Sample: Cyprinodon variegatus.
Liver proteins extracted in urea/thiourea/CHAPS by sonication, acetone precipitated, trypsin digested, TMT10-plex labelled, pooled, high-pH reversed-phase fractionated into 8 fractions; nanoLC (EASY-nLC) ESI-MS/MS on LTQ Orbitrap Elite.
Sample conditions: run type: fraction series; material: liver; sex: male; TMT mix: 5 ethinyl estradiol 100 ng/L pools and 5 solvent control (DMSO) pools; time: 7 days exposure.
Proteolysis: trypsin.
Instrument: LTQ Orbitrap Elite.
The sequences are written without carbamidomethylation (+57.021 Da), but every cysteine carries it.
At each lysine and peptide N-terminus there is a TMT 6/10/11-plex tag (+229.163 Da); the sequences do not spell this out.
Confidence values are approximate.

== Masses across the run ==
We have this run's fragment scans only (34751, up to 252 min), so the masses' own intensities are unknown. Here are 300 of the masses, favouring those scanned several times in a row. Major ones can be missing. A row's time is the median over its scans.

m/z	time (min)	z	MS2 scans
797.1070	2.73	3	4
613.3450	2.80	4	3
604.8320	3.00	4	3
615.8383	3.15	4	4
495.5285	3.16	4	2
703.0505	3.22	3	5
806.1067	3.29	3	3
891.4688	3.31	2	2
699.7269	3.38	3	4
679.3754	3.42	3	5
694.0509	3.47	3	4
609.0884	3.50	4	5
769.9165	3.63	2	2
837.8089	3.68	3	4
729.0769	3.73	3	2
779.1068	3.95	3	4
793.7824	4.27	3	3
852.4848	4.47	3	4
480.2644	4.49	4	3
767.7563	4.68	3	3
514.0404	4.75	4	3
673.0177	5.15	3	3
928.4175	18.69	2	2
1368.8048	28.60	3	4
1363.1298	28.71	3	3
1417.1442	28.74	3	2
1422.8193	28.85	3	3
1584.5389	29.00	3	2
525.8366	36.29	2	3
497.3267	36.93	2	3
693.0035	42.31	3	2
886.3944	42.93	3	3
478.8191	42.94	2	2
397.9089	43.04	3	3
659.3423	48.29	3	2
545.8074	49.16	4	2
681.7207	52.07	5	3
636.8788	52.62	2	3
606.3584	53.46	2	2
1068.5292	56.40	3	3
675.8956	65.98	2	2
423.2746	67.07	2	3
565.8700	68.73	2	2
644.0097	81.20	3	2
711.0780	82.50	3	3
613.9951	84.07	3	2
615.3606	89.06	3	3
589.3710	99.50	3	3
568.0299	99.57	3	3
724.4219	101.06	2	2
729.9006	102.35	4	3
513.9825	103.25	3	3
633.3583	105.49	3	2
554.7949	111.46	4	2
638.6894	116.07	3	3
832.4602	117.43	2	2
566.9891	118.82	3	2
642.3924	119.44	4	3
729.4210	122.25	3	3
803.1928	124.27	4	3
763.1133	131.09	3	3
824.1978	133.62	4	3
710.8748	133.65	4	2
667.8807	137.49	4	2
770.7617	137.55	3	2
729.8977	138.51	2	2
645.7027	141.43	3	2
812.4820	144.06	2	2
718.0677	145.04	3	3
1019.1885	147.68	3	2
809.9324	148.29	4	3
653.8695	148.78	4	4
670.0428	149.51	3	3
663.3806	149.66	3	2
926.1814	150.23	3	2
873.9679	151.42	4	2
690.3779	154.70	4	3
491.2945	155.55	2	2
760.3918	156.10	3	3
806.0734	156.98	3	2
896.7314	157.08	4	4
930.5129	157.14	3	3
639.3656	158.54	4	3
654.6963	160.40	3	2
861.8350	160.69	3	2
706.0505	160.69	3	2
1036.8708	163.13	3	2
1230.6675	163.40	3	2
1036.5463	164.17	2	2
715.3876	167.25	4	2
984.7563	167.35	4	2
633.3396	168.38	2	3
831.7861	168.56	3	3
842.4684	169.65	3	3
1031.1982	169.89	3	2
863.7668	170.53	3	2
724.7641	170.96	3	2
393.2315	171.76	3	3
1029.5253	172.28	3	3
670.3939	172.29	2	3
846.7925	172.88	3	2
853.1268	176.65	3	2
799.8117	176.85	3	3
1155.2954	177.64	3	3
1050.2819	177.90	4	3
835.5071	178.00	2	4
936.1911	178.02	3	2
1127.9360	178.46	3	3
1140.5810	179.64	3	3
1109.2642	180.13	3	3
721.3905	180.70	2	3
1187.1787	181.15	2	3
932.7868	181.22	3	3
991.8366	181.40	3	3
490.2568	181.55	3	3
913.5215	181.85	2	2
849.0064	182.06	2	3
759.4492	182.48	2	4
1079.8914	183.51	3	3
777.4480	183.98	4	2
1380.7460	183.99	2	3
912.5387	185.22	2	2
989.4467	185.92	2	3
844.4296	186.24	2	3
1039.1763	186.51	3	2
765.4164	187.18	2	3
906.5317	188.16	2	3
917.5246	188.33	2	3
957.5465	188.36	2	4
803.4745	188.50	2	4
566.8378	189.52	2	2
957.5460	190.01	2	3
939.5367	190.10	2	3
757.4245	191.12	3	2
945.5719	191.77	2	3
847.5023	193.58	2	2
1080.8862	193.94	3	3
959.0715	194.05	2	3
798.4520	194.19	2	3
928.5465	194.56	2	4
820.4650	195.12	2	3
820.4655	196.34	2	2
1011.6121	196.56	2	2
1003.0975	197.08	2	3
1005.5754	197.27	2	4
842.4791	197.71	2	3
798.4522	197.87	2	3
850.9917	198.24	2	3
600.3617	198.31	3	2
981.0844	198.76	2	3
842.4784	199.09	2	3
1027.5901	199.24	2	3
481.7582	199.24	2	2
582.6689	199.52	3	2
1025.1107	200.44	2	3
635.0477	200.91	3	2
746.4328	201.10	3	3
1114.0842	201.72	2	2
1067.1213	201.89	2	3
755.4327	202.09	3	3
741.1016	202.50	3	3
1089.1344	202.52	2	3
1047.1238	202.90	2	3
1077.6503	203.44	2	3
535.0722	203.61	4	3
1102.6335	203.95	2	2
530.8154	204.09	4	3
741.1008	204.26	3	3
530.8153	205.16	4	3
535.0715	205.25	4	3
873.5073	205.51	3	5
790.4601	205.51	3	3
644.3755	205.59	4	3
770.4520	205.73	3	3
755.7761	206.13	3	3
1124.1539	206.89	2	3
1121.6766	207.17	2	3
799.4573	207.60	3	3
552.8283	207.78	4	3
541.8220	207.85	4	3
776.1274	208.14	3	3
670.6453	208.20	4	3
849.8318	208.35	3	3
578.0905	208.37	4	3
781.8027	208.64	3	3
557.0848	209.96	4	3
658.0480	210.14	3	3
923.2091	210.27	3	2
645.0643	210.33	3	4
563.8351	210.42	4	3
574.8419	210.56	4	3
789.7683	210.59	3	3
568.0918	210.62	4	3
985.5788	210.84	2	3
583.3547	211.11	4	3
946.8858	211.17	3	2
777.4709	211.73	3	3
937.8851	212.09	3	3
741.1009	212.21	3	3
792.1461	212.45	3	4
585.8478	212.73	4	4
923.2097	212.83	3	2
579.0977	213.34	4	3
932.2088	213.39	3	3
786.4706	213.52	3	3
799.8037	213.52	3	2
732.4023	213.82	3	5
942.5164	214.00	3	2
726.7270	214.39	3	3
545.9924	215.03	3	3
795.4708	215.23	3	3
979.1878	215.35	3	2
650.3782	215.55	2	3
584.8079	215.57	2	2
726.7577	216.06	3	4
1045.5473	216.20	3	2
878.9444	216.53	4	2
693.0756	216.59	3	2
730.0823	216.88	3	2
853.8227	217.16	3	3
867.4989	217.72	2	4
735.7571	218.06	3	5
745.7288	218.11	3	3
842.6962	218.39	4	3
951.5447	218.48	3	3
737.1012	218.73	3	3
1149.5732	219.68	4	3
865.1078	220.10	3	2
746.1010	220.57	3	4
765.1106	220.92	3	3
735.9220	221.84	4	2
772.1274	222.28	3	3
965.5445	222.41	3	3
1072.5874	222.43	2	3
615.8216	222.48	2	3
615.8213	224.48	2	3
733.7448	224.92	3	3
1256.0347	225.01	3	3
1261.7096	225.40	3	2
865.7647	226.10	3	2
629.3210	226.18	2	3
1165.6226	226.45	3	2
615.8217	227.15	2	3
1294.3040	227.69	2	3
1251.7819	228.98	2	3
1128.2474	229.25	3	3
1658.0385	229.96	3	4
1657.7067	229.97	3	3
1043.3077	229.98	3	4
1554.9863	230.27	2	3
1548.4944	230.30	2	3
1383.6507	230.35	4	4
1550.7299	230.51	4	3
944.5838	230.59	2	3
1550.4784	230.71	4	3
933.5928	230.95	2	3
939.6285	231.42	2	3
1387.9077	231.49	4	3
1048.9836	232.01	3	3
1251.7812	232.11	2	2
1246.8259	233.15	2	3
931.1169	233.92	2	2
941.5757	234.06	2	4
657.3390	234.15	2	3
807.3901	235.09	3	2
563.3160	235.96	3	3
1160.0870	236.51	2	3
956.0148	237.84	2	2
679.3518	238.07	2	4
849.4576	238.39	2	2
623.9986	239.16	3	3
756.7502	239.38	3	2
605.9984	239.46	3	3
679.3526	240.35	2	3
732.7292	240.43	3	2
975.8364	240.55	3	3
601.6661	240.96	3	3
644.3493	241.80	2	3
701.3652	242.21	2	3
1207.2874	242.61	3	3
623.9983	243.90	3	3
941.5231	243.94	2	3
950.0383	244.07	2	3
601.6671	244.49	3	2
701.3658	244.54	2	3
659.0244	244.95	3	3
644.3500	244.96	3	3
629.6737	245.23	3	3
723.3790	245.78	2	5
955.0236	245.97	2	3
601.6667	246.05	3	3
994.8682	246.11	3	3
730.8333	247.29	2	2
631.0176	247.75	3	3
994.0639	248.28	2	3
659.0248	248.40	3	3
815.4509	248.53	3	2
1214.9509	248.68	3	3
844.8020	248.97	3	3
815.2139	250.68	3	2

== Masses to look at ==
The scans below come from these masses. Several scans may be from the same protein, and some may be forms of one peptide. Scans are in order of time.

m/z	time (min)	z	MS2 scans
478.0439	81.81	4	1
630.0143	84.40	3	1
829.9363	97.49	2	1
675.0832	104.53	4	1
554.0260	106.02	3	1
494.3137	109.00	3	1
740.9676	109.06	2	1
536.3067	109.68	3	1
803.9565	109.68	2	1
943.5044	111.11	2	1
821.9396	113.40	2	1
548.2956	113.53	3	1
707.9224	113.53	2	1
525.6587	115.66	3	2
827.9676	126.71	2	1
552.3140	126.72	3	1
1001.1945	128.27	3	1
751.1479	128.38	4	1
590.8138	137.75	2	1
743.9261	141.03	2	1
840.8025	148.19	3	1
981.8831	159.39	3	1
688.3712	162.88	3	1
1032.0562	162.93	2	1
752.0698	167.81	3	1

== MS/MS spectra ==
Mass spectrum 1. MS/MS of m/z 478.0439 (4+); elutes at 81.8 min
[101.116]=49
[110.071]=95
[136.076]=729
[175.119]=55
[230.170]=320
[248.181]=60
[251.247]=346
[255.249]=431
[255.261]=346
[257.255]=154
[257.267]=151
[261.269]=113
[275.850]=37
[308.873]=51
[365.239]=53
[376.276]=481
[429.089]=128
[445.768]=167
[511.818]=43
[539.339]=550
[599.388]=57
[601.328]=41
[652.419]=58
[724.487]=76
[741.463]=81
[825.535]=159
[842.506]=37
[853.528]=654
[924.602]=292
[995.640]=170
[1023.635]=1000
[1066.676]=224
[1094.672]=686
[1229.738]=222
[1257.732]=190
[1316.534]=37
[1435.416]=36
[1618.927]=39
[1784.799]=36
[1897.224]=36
Peptide: HKEVAAYLYK
Chance of being right: 0.99
Peak identities:
1023.635,b5
136.076,Y immonium
1094.672,b6
853.528,b3
539.339,y2
376.276,y1
230.170,tag ion
1066.676,a6
1229.738,a7
1257.732,b7
995.640,a5
825.535,a3
110.071,H immonium
724.487,b2
652.419,y3

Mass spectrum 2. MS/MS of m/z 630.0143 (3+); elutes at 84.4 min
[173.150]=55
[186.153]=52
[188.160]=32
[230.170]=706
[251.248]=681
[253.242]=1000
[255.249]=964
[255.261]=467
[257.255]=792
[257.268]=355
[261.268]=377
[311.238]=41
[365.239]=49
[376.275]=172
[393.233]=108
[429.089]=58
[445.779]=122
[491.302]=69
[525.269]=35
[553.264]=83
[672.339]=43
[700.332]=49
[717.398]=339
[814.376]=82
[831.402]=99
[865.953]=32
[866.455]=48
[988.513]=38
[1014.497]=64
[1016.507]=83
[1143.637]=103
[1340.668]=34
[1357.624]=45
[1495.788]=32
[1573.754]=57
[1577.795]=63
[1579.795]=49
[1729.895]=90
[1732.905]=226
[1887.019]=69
Peptide: YCFNKPEDK
Chance of being right: 0.90
Peak identities:
230.170,tag ion
717.398,y4
376.275,y1
393.233,b1
553.264,b2
814.376,b4
491.302,y2
700.332,b3
365.239,a1
672.339,a3
525.269,a2
1495.788,y8

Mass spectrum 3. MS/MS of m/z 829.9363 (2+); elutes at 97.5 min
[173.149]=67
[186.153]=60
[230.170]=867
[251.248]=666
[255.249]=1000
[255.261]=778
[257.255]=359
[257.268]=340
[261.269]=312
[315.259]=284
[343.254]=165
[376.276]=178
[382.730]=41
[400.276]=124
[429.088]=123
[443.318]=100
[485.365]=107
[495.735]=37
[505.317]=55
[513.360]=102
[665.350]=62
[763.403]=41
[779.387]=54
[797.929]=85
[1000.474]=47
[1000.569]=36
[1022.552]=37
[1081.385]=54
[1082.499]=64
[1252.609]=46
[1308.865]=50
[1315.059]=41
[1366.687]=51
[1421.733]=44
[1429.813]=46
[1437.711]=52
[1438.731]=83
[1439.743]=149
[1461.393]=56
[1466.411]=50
Peptide: IGLM[Oxidation]GYNCEK
Chance of being right: 0.99
Peak identities:
230.170,tag ion
315.259,a1
376.276,y1
343.254,b1
400.276,b2
485.365,a3
513.360,b3
665.350,y3
505.317,y2
779.387,y4

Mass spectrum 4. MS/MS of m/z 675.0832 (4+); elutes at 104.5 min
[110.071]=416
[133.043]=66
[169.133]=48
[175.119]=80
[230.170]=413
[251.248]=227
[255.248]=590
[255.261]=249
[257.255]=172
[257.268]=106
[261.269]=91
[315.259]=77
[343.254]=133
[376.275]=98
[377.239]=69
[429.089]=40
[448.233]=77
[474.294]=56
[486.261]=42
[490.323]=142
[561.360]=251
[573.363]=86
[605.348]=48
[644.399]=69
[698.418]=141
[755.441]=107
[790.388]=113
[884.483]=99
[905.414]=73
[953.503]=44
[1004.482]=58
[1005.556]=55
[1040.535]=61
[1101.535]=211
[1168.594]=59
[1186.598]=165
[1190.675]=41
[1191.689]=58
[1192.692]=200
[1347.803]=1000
Peptide: FLAHGESSAGLCHPVDGIGDICR
Chance of being right: 0.99
Peak identities:
110.071,H immonium
230.170,tag ion
561.360,b3
1101.535,y10
1186.598,b10
490.323,b2
698.418,b4
790.388,y7
755.441,b5
884.483,b6
175.119,y1
448.233,y3
905.414,y8
377.239,b1
133.043,C(cam) immonium
1040.535,b8-H2O
1168.594,b10-H2O
1004.482,y9
953.503,b7-H2O
486.261,b7++

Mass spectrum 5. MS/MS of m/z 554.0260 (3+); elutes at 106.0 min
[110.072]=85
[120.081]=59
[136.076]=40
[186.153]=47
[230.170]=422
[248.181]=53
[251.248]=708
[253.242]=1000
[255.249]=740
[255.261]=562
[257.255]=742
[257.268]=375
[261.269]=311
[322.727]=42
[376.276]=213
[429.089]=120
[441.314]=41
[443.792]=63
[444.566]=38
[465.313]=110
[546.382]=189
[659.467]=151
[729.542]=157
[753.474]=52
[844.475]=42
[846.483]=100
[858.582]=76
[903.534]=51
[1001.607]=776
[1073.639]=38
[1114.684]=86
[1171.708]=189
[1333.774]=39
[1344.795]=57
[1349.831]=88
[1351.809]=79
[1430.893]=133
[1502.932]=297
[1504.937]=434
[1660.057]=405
Peptide: KGLEDLGLK
Chance of being right: 0.99
Peak identities:
1001.607,b5
230.170,tag ion
1660.057,precursor
376.276,y1
546.382,y3
1171.708,b7
729.542,a3
659.467,y4
1114.684,b6
443.792,b4++
903.534,y6
322.727,b2++
1073.639,y8

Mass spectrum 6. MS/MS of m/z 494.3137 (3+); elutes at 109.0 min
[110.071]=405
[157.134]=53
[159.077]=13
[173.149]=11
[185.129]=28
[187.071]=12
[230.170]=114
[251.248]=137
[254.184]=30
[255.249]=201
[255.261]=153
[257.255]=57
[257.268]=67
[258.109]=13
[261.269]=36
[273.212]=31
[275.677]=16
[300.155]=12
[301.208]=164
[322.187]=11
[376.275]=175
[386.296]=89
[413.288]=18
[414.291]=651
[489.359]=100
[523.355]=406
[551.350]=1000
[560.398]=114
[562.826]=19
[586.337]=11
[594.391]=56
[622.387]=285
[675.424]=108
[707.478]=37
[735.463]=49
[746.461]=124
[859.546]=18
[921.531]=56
Peptide: ALHALADALK
Chance of being right: 0.99
Peak identities:
551.350,b3
414.291,b2
523.355,a3
110.071,H immonium
622.387,b4
376.275,y1
301.208,b1
746.461,y5
560.398,y3
230.170,tag ion
675.424,y4
489.359,y2
386.296,a2
594.391,a4
921.531,b7
157.134,internal-AL-CO
273.212,a1
185.129,internal-AL
859.546,y6
258.109,internal-ADA
159.077,internal-AD-CO
187.071,internal-AD
300.155,internal-LAD
322.187,internal-LHA

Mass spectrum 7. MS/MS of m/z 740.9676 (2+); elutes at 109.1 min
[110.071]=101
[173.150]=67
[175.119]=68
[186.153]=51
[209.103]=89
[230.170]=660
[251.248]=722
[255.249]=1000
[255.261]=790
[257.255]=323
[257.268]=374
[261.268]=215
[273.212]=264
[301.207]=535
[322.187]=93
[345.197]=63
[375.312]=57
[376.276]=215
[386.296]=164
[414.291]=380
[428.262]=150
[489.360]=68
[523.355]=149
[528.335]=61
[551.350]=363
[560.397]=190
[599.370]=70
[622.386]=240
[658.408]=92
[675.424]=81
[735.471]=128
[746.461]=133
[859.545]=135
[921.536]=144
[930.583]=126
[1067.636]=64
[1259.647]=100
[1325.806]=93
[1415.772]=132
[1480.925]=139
Same neutral mass as scan 6, in a different charge state and at about the same time. Shared peaks include that scan's b4, b7, y1, y2, y3, y4, y5 and y6.
Peptide: ALHALADALK
Chance of being right: 0.99
Peak identities:
230.170,tag ion
301.207,b1
414.291,b2
551.350,b3
273.212,a1
622.386,b4
376.276,y1
560.397,y3
386.296,a2
523.355,a3
921.536,b7
1480.925,precursor
859.545,y6
746.461,y5
735.471,b5
930.583,y7
110.071,H immonium
322.187,internal-LHA
209.103,internal-HA
675.424,y4
489.360,y2
1067.636,y8

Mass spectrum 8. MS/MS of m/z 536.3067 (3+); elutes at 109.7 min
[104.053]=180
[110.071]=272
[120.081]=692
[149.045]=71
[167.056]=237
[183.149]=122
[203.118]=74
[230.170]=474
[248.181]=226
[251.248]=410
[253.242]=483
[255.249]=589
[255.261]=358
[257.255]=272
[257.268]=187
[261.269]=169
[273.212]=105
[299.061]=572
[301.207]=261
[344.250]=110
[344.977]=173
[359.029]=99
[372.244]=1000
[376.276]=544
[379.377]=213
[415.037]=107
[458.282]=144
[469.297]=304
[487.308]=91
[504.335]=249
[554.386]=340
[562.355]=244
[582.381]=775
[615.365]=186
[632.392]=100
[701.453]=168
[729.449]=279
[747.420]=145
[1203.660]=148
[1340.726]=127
Peptide: AAPIFMDQQK
Chance of being right: 0.99
Peak identities:
372.244,b2
582.381,b4
120.081,F immonium
376.276,y1
230.170,tag ion
554.386,a4
469.297,b3
729.449,b5
301.207,b1
504.335,y2
615.365,y3-NH3
104.053,M immonium
701.453,a5
747.420,y4
344.250,a2
273.212,a1
632.392,y3
487.308,y2-NH3

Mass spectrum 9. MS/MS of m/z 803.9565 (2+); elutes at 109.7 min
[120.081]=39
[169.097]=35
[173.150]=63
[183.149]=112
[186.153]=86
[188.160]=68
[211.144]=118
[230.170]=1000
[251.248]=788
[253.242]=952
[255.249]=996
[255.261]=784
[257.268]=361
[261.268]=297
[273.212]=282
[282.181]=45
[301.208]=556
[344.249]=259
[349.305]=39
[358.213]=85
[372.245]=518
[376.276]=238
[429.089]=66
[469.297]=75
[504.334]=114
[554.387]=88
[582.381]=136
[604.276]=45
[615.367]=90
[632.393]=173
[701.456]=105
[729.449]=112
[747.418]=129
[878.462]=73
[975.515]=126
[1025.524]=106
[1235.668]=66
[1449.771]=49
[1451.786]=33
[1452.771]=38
Same neutral mass as scan 8, at another charge and at about the same time. The peaks in common include that scan's b2, b3, b4, b5, y1, y2, y3 and y4.
Peptide: AAPIFMDQQK
Chance of being right: 0.99
Peak identities:
230.170,tag ion
301.208,b1
372.245,b2
273.212,a1
344.249,a2
376.276,y1
632.393,y3
582.381,b4
747.418,y4
975.515,b7
504.334,y2
729.449,b5
1025.524,y6
701.456,a5
615.367,y3-NH3
554.387,a4
358.213,internal-PIF
469.297,b3
878.462,y5
1235.668,y8
282.181,internal-API
604.276,internal-PIFMD
120.081,F immonium

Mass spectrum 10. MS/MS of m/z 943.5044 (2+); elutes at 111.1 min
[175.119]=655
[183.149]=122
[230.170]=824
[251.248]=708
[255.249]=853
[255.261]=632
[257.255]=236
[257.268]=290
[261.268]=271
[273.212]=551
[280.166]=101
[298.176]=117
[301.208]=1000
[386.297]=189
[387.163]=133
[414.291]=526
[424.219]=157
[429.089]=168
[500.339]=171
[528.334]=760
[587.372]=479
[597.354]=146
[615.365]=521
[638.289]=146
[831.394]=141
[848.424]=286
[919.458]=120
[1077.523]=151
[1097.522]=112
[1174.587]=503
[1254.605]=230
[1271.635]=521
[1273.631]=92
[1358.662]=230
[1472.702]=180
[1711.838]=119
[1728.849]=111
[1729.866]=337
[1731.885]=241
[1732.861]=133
Peptide: ALNSPPGTAPISFNDR
Chance of being right: 0.99
Peak identities:
301.208,b1
230.170,tag ion
528.334,b3
175.119,y1
273.212,a1
414.291,b2
615.365,b4
1271.635,y12
1174.587,y11
587.372,a4
848.424,y7
1254.605,y12-NH3
1358.662,y13
386.297,a2
1472.702,y14
500.339,a3
424.219,internal-PPGTA
1077.523,y10
638.289,y5
597.354,b4-H2O
831.394,y7-NH3
387.163,y3-NH3
919.458,y8
298.176,internal-PIS
280.166,internal-PIS-H2O

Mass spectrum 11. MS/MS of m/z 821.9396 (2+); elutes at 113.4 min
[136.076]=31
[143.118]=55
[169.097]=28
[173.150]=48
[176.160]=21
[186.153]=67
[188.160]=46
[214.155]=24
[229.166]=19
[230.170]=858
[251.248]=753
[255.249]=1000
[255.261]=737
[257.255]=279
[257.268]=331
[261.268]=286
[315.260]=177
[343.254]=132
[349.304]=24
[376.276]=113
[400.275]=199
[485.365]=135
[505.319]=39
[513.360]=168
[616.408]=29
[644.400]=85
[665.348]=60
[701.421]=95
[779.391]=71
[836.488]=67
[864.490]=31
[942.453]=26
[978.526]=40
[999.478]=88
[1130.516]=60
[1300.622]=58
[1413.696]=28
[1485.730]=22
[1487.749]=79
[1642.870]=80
Against scan 3, the neutral mass is about 15.99 Da lighter. The peaks in common include scan 3's b1, b2, b3, y1, y2, y3 and y4.
Peptide: IGLMGYNCEK
Chance of being right: 0.99
Peak identities:
230.170,tag ion
400.275,b2
315.260,a1
513.360,b3
485.365,a3
343.254,b1
376.276,y1
701.421,b5
999.478,y6
644.400,b4
1642.870,precursor
779.391,y4
836.488,a6
665.348,y3
1130.516,y7
1300.622,y9
978.526,b7
505.319,y2
136.076,Y immonium
864.490,b6
616.408,a4
942.453,y5

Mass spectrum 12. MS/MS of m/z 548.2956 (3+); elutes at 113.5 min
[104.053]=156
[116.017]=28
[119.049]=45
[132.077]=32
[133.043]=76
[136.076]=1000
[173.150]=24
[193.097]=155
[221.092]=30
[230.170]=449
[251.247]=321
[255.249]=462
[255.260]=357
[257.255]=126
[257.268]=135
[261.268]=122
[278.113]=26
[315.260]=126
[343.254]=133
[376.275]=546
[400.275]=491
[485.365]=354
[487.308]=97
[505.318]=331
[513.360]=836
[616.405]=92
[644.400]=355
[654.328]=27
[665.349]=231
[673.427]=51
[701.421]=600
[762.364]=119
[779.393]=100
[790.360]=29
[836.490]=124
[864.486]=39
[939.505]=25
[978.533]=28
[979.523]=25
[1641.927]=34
Same neutral mass as scan 11, in a different charge state and at about the same time. Shared peaks include scan 11's b4, b5, b6, b7, y1, y2, y3 and y4.
Peptide: IGLMGYNCEK
Chance of being right: 0.99
Peak identities:
136.076,Y immonium
513.360,b3
701.421,b5
376.275,y1
400.275,b2
230.170,tag ion
644.400,b4
485.365,a3
505.318,y2
665.349,y3
104.053,M immonium
193.097,internal-GY-CO
343.254,b1
315.260,a1
836.490,a6
762.364,y4-NH3
779.393,y4
487.308,y2-H2O
616.405,a4
133.043,C(cam) immonium
673.427,a5
864.486,b6
221.092,internal-GY
978.533,b7
278.113,internal-YN

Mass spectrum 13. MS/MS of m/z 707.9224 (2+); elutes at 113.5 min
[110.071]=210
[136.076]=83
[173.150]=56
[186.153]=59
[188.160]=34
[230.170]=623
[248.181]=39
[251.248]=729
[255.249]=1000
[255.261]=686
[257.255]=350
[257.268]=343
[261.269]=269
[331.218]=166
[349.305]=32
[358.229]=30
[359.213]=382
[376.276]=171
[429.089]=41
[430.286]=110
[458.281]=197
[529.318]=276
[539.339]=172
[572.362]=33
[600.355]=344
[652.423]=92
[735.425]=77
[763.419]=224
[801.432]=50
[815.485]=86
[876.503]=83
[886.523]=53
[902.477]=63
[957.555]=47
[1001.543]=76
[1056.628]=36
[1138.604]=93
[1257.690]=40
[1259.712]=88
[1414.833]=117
Compared with scan 1, this peptide measures about 494.32 Da lighter. The peaks in common include that scan's y1, y2 and y3. Shifted by that mass: scan 1's b3 to 359.213 (b1 here), b5 to 529.318 (b3 here), b6 to 600.355 (b4 here), b7 to 763.419 (b5 here).
Peptide: EVAAYLYK
Chance of being right: 0.99
Peak identities:
230.170,tag ion
359.213,b1
600.355,b4
529.318,b3
763.419,b5
458.281,b2
539.339,y2
376.276,y1
331.218,a1
1414.833,precursor
430.286,a2
652.423,y3
815.485,y4
876.503,b6
136.076,Y immonium
735.425,a5
886.523,y5
957.555,y6
1056.628,y7
572.362,a4

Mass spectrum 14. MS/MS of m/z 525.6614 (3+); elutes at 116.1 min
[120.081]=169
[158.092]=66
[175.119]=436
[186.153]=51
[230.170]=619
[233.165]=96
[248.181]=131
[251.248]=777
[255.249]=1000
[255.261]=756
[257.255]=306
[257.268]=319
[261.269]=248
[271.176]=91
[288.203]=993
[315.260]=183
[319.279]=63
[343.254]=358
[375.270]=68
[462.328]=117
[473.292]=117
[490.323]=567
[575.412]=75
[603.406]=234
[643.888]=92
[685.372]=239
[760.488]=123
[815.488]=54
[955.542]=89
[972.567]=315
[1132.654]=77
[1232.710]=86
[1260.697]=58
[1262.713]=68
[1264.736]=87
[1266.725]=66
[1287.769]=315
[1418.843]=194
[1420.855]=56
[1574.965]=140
Peptide: LFIPDKDLR
Chance of being right: 0.99
Peak identities:
288.203,y2
230.170,tag ion
490.323,b2
175.119,y1
343.254,b1
972.567,y6
1287.769,b7
685.372,internal-PDKD
603.406,b3
315.260,a1
120.081,F immonium
1574.965,precursor
760.488,y4
473.292,internal-DK
462.328,a2
271.176,y2-NH3
955.542,y6-NH3
1232.710,y8
575.412,a3
158.092,y1-NH3
815.488,b5

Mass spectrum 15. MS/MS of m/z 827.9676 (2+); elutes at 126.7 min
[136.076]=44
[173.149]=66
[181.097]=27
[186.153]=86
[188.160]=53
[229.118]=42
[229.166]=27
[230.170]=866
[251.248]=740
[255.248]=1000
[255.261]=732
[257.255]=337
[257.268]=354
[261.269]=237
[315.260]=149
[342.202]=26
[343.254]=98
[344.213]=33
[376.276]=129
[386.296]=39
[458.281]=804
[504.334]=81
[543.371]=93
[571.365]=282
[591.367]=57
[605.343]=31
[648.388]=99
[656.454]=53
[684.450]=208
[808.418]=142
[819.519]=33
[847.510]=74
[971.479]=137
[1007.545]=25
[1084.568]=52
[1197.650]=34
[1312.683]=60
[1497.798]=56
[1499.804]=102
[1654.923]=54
Peptide: IDILYCGSQK
Chance of being right: 0.99
Peak identities:
230.170,tag ion
458.281,b2
571.365,b3
684.450,b4
315.260,a1
808.418,y5
971.479,y6
376.276,y1
648.388,y4
343.254,b1
543.371,a3
504.334,y2
847.510,b5
1312.683,y9
591.367,y3
1654.923,precursor
656.454,a4
1084.568,y7
136.076,Y immonium
1197.650,y8
819.519,a5
342.202,internal-DIL
1007.545,b6

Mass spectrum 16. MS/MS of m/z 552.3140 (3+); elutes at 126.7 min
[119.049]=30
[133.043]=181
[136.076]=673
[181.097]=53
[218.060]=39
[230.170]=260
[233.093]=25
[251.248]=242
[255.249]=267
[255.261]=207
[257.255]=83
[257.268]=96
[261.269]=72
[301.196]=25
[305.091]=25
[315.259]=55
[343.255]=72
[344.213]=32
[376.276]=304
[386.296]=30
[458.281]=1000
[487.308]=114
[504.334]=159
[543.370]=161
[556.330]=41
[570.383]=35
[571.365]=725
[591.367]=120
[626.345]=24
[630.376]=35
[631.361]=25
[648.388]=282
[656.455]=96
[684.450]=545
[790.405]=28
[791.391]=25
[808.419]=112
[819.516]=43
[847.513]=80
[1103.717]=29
The same neutral mass as scan 15, in a different charge state and at about the same time. Shared peaks include scan 15's b3, b4, b5, y1, y2, y3, y4 and y5.
Peptide: IDILYCGSQK
Chance of being right: 0.99
Peak identities:
458.281,b2
571.365,b3
136.076,Y immonium
684.450,b4
376.276,y1
648.388,y4
230.170,tag ion
133.043,C(cam) immonium
543.370,a3
504.334,y2
591.367,y3
487.308,y2-NH3
808.419,y5
656.455,a4
847.513,b5
343.255,b1
315.259,a1
819.516,a5
218.060,internal-CG
630.376,y4-H2O
790.405,y5-H2O
305.091,internal-CGS
631.361,y4-NH3
791.391,y5-NH3

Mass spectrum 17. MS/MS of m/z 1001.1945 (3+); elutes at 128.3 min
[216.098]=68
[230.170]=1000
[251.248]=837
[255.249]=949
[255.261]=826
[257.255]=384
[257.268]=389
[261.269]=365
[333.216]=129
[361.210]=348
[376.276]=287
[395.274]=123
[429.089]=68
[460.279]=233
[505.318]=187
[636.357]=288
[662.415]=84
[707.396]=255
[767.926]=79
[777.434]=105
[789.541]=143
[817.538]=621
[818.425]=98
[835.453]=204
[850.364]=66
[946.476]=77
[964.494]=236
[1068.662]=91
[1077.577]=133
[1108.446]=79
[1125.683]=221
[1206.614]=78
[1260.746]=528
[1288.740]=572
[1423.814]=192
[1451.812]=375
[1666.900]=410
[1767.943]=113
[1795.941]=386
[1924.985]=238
Peptide: MVKPPGGYYTNEEIEQAMEK
Chance of being right: 0.99
Peak identities:
230.170,tag ion
817.538,b3
1288.740,b8
1260.746,a8
1666.900,b11
1795.941,b12
1451.812,b9
361.210,b1
636.357,y3
376.276,y1
707.396,y4
1924.985,b13
964.494,y6
460.279,b2
1125.683,b7
835.453,y5
1423.814,a9
505.318,y2
789.541,a3
1077.577,y7
333.216,a1
1767.943,a12
818.425,y5-NH3
1068.662,b6
767.926,b10-H2O++
1206.614,y8
216.098,internal-TN

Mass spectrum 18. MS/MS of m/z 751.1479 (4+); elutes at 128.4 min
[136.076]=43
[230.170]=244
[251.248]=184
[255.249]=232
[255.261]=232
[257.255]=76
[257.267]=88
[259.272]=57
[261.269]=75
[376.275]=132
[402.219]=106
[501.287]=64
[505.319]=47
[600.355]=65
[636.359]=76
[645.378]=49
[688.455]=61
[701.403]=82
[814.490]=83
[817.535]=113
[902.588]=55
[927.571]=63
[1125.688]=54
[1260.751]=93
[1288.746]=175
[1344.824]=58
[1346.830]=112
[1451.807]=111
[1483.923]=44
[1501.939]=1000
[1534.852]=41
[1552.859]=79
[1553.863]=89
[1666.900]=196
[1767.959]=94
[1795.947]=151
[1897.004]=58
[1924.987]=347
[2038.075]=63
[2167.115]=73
The same neutral mass as scan 17, in a different charge state and at about the same time. The peaks in common include scan 17's b8, b9, b11, b12, b13, y1, y2 and y3.
Peptide: MVKPPGGYYTNEEIEQAMEK
Chance of being right: 0.99
Peak identities:
1924.987,b13
230.170,tag ion
1666.900,b11
1288.746,b8
1795.947,b12
376.275,y1
817.535,b3
1451.807,b9
1767.959,a12
1260.751,a8
1553.863,b10 isotope
1552.859,b10
636.359,y3
2167.115,b15
2038.075,b14
1897.004,a13
1125.688,b7
505.319,y2
136.076,Y immonium
1534.852,b10-H2O

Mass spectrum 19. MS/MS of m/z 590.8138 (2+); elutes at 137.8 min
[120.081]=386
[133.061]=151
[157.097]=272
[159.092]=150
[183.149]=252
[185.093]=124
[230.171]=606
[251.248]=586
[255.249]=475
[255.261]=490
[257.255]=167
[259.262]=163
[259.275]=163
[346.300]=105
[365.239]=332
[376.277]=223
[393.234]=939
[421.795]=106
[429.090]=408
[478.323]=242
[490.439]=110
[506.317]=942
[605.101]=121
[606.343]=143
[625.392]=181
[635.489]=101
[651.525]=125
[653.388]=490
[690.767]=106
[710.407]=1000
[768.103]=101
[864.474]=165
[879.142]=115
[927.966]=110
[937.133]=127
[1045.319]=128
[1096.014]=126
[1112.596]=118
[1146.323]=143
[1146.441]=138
Peptide: YLFGPGPSN
Chance of being right: 0.99
Peak identities:
710.407,b4
506.317,b2
393.234,b1
230.171,tag ion
653.388,b3
120.081,F immonium
365.239,a1
157.097,internal-PS-CO
478.323,a2
625.392,a3
864.474,b6
133.061,y1
185.093,internal-PS

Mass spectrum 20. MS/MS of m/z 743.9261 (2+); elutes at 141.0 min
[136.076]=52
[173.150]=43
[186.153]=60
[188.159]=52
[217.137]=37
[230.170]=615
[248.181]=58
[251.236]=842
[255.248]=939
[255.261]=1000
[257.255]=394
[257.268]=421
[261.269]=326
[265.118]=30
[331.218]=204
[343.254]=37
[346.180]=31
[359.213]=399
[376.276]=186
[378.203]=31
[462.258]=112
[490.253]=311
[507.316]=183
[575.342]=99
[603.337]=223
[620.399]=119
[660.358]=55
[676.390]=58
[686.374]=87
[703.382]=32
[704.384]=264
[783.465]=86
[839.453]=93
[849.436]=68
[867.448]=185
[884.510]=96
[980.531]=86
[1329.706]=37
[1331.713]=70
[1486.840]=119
Peptide: EMLTYIMK
Chance of being right: 0.99
Peak identities:
230.170,tag ion
359.213,b1
490.253,b2
704.384,b4
603.337,b3
331.218,a1
376.276,y1
867.448,b5
507.316,y2
1486.840,precursor
620.399,y3
462.258,a2
575.342,a3
884.510,y5
839.453,a5
686.374,b4-H2O
980.531,b6
783.465,y4
849.436,b5-H2O
676.390,a4
136.076,Y immonium
346.180,internal-MLT
378.203,internal-LTY

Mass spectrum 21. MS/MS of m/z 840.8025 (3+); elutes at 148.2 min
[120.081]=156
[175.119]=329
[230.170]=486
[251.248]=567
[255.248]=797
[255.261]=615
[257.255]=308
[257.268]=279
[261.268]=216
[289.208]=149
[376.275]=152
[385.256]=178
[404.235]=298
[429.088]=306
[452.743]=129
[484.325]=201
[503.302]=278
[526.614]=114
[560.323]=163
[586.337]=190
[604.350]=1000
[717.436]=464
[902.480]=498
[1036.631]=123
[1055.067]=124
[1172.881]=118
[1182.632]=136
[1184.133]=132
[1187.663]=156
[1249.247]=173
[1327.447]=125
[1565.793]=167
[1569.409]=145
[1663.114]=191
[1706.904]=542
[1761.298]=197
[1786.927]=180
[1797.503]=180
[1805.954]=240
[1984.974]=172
Peptide: SSVTIPPPECMLRPLEVPLR
Chance of being right: 0.90
Peak identities:
604.350,b4
1706.904,y14
902.480,y15++
230.170,tag ion
717.436,b5
175.119,y1
404.235,b2
503.302,b3
484.325,y4
586.337,b4-H2O
1786.927,y15-NH3
385.256,y3
289.208,a1

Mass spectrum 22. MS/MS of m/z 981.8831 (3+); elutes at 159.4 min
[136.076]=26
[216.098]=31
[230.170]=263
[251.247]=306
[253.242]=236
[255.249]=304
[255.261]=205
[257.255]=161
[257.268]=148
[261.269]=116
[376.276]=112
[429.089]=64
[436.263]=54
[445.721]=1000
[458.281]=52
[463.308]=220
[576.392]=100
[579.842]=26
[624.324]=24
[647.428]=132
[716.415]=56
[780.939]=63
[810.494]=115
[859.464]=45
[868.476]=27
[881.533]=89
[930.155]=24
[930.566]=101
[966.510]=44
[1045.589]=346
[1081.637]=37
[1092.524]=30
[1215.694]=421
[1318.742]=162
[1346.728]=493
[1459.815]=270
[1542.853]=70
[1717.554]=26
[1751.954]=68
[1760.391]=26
Peptide: LDKDDLGMITSSQSLAYAISK
Chance of being right: 0.99
Peak identities:
1346.728,b8
1215.694,b7
1045.589,b5
1459.815,b9
230.170,tag ion
463.308,y2
1318.742,a8
647.428,y4
810.494,y5
376.276,y1
930.566,b4
576.392,y3
881.533,y6
1542.853,b10-H2O
780.939,b10++
458.281,b2
859.464,b12-NH3++
966.510,b14-H2O++
1081.637,y8
216.098,internal-SQ
579.842,b6++
136.076,Y immonium

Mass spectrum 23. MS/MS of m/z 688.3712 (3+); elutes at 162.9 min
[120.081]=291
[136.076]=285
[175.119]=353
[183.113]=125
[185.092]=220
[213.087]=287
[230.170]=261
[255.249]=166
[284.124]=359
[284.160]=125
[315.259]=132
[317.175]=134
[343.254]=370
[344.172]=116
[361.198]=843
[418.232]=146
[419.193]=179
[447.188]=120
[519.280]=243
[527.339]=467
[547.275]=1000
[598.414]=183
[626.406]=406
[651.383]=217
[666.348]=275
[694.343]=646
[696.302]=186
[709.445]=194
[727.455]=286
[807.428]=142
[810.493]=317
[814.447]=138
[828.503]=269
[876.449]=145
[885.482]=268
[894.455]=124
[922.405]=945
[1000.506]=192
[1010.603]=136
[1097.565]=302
Peptide: LPSVTTISIPEGYDWR
Chance of being right: 0.99
Peak identities:
922.405,y7
361.198,y2
527.339,b3
626.406,b4
343.254,b1
284.124,internal-PEG
175.119,y1
810.493,b6-H2O
727.455,b5
136.076,Y immonium
828.503,b6
230.170,tag ion
185.092,internal-PS
709.445,b5-H2O
598.414,a4
1010.603,b8-H2O
315.259,a1
284.160,internal-PSV
447.188,internal-PEGY
344.172,y2-NH3
Further peaks fit a co-eluting peptide: GMEFLSAPDAYYVTLR (3+, m/z 688.02): b2 418.232, b3 547.275, y5 651.383, b4 694.343, b5 807.428, y6 814.447, y7 885.482, b6 894.455, y8 1000.506, y9 1097.565

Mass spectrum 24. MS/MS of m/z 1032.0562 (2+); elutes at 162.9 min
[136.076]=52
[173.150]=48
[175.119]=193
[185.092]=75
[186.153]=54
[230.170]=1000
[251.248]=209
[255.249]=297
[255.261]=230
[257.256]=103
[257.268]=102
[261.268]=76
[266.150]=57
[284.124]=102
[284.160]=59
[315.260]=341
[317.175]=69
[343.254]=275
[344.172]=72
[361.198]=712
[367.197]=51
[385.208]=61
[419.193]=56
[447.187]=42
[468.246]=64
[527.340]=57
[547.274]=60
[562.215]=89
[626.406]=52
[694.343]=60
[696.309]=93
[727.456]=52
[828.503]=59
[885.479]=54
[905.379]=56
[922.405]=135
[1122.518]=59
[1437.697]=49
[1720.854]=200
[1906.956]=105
Same neutral mass as scan 23, at another charge and at about the same time. The peaks in common include that scan's b1, b3, b4, b5, b6, y1, y2 and y7.
Peptide: LPSVTTISIPEGYDWR
Chance of being right: 0.99
Peak identities:
230.170,tag ion
361.198,y2
315.260,a1
343.254,b1
1720.854,y15
175.119,y1
922.405,y7
284.124,internal-PEG
696.309,y5
562.215,internal-PEGYD
185.092,internal-PS
344.172,y2-NH3
385.208,internal-PSVT
1122.518,y9
284.160,internal-PSV
828.503,b6
527.340,b3
266.150,internal-PSV-H2O
905.379,y7-NH3
727.456,b5
136.076,Y immonium
626.406,b4
1437.697,y12
447.187,internal-PEGY

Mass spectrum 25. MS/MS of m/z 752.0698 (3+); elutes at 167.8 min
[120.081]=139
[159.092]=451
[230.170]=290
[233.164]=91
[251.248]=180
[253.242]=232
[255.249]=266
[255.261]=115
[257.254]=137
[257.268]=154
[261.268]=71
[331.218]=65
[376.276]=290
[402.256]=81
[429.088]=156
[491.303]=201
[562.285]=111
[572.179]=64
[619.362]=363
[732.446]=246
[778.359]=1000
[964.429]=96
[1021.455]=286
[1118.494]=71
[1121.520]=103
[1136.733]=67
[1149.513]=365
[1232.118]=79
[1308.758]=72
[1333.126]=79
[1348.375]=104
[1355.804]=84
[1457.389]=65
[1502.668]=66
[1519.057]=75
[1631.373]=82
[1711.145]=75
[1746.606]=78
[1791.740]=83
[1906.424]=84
Peptide: TACTDWGQLFLIQDK
Chance of being right: 0.99
Peak identities:
778.359,b5
159.092,W immonium
1149.513,b8
619.362,y3
376.276,y1
230.170,tag ion
1021.455,b7
732.446,y4
491.303,y2
120.081,F immonium
562.285,b3
1121.520,a8
964.429,b6
402.256,b2
331.218,b1

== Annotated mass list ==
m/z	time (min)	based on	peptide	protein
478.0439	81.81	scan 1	HKEVAAYLYK	Alanine--glyoxylate aminotransferase (A0A3Q2FHK7)
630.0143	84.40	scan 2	YCFNKPEDK	Ubiquitin-ribosomal protein eS31 fusion protein (A0A3Q2CF72)
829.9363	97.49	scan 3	IGLM[Oxidation]GYNCEK	Alanine--glyoxylate aminotransferase (A0A3Q2FHK7)
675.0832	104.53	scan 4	FLAHGESSAGLCHPVDGIGDICR	Alanine--glyoxylate aminotransferase (A0A3Q2FHK7)
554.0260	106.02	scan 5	KGLEDLGLK	Alanine--glyoxylate aminotransferase (A0A3Q2FHK7)
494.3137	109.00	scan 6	ALHALADALK	Alanine--glyoxylate aminotransferase (A0A3Q2FHK7)
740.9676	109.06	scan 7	ALHALADALK	Alanine--glyoxylate aminotransferase (A0A3Q2FHK7)
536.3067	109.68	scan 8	AAPIFMDQQK	Alanine--glyoxylate aminotransferase (A0A3Q2FHK7)
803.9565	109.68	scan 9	AAPIFMDQQK	Alanine--glyoxylate aminotransferase (A0A3Q2FHK7)
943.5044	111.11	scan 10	ALNSPPGTAPISFNDR	Alanine--glyoxylate aminotransferase (A0A3Q2FHK7)
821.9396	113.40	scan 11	IGLMGYNCEK	Alanine--glyoxylate aminotransferase (A0A3Q2FHK7)
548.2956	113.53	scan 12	IGLMGYNCEK	Alanine--glyoxylate aminotransferase (A0A3Q2FHK7)
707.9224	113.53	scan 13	EVAAYLYK	Alanine--glyoxylate aminotransferase (A0A3Q2FHK7)
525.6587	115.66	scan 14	LFIPDKDLR	Alanine--glyoxylate aminotransferase (A0A3Q2FHK7)
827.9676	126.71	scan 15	IDILYCGSQK	Alanine--glyoxylate aminotransferase (A0A3Q2FHK7)
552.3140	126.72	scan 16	IDILYCGSQK	Alanine--glyoxylate aminotransferase (A0A3Q2FHK7)
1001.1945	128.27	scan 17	MVKPPGGYYTNEEIEQAMEK	Alanine--glyoxylate aminotransferase (A0A3Q2FHK7)
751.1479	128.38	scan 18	MVKPPGGYYTNEEIEQAMEK	Alanine--glyoxylate aminotransferase (A0A3Q2FHK7)
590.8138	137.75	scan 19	YLFGPGPSN	Alanine--glyoxylate aminotransferase (A0A3Q2FHK7)
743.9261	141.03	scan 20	EMLTYIMK	Alanine--glyoxylate aminotransferase (A0A3Q2FHK7)
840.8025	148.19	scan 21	SSVTIPPPECMLRPLEVPLR	Alanine--glyoxylate aminotransferase (A0A3Q2FHK7)
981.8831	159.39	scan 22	LDKDDLGMITSSQSLAYAISK	Solute carrier family 37 member 4a (A0A3Q2CRZ8)
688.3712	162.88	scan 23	LPSVTTISIPEGYDWR	Alanine--glyoxylate aminotransferase (A0A3Q2FHK7)
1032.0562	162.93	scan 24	LPSVTTISIPEGYDWR	Alanine--glyoxylate aminotransferase (A0A3Q2FHK7)
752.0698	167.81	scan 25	TACTDWGQLFLIQDK	Solute carrier family 37 member 4a (A0A3Q2CRZ8)

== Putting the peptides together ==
- Scans 1, 3, 4, 5, 6, 7, 8, 9, 10, 11, 12, 13, 14, 15, 16, 17, 18, 19, 20, 21, 23 and 24: 15 peptides of Alanine--glyoxylate aminotransferase (A0A3Q2FHK7). These scans cover residues 40-68, 162-181, 188-210, 226-261, 328-378, 398-407 and 413-422 of its 429 residues.
- Scans 22 and 25: 2 peptides of Solute carrier family 37 member 4a (A0A3Q2CRZ8). These scans cover residues 44-64 and 241-255 of its 429 residues.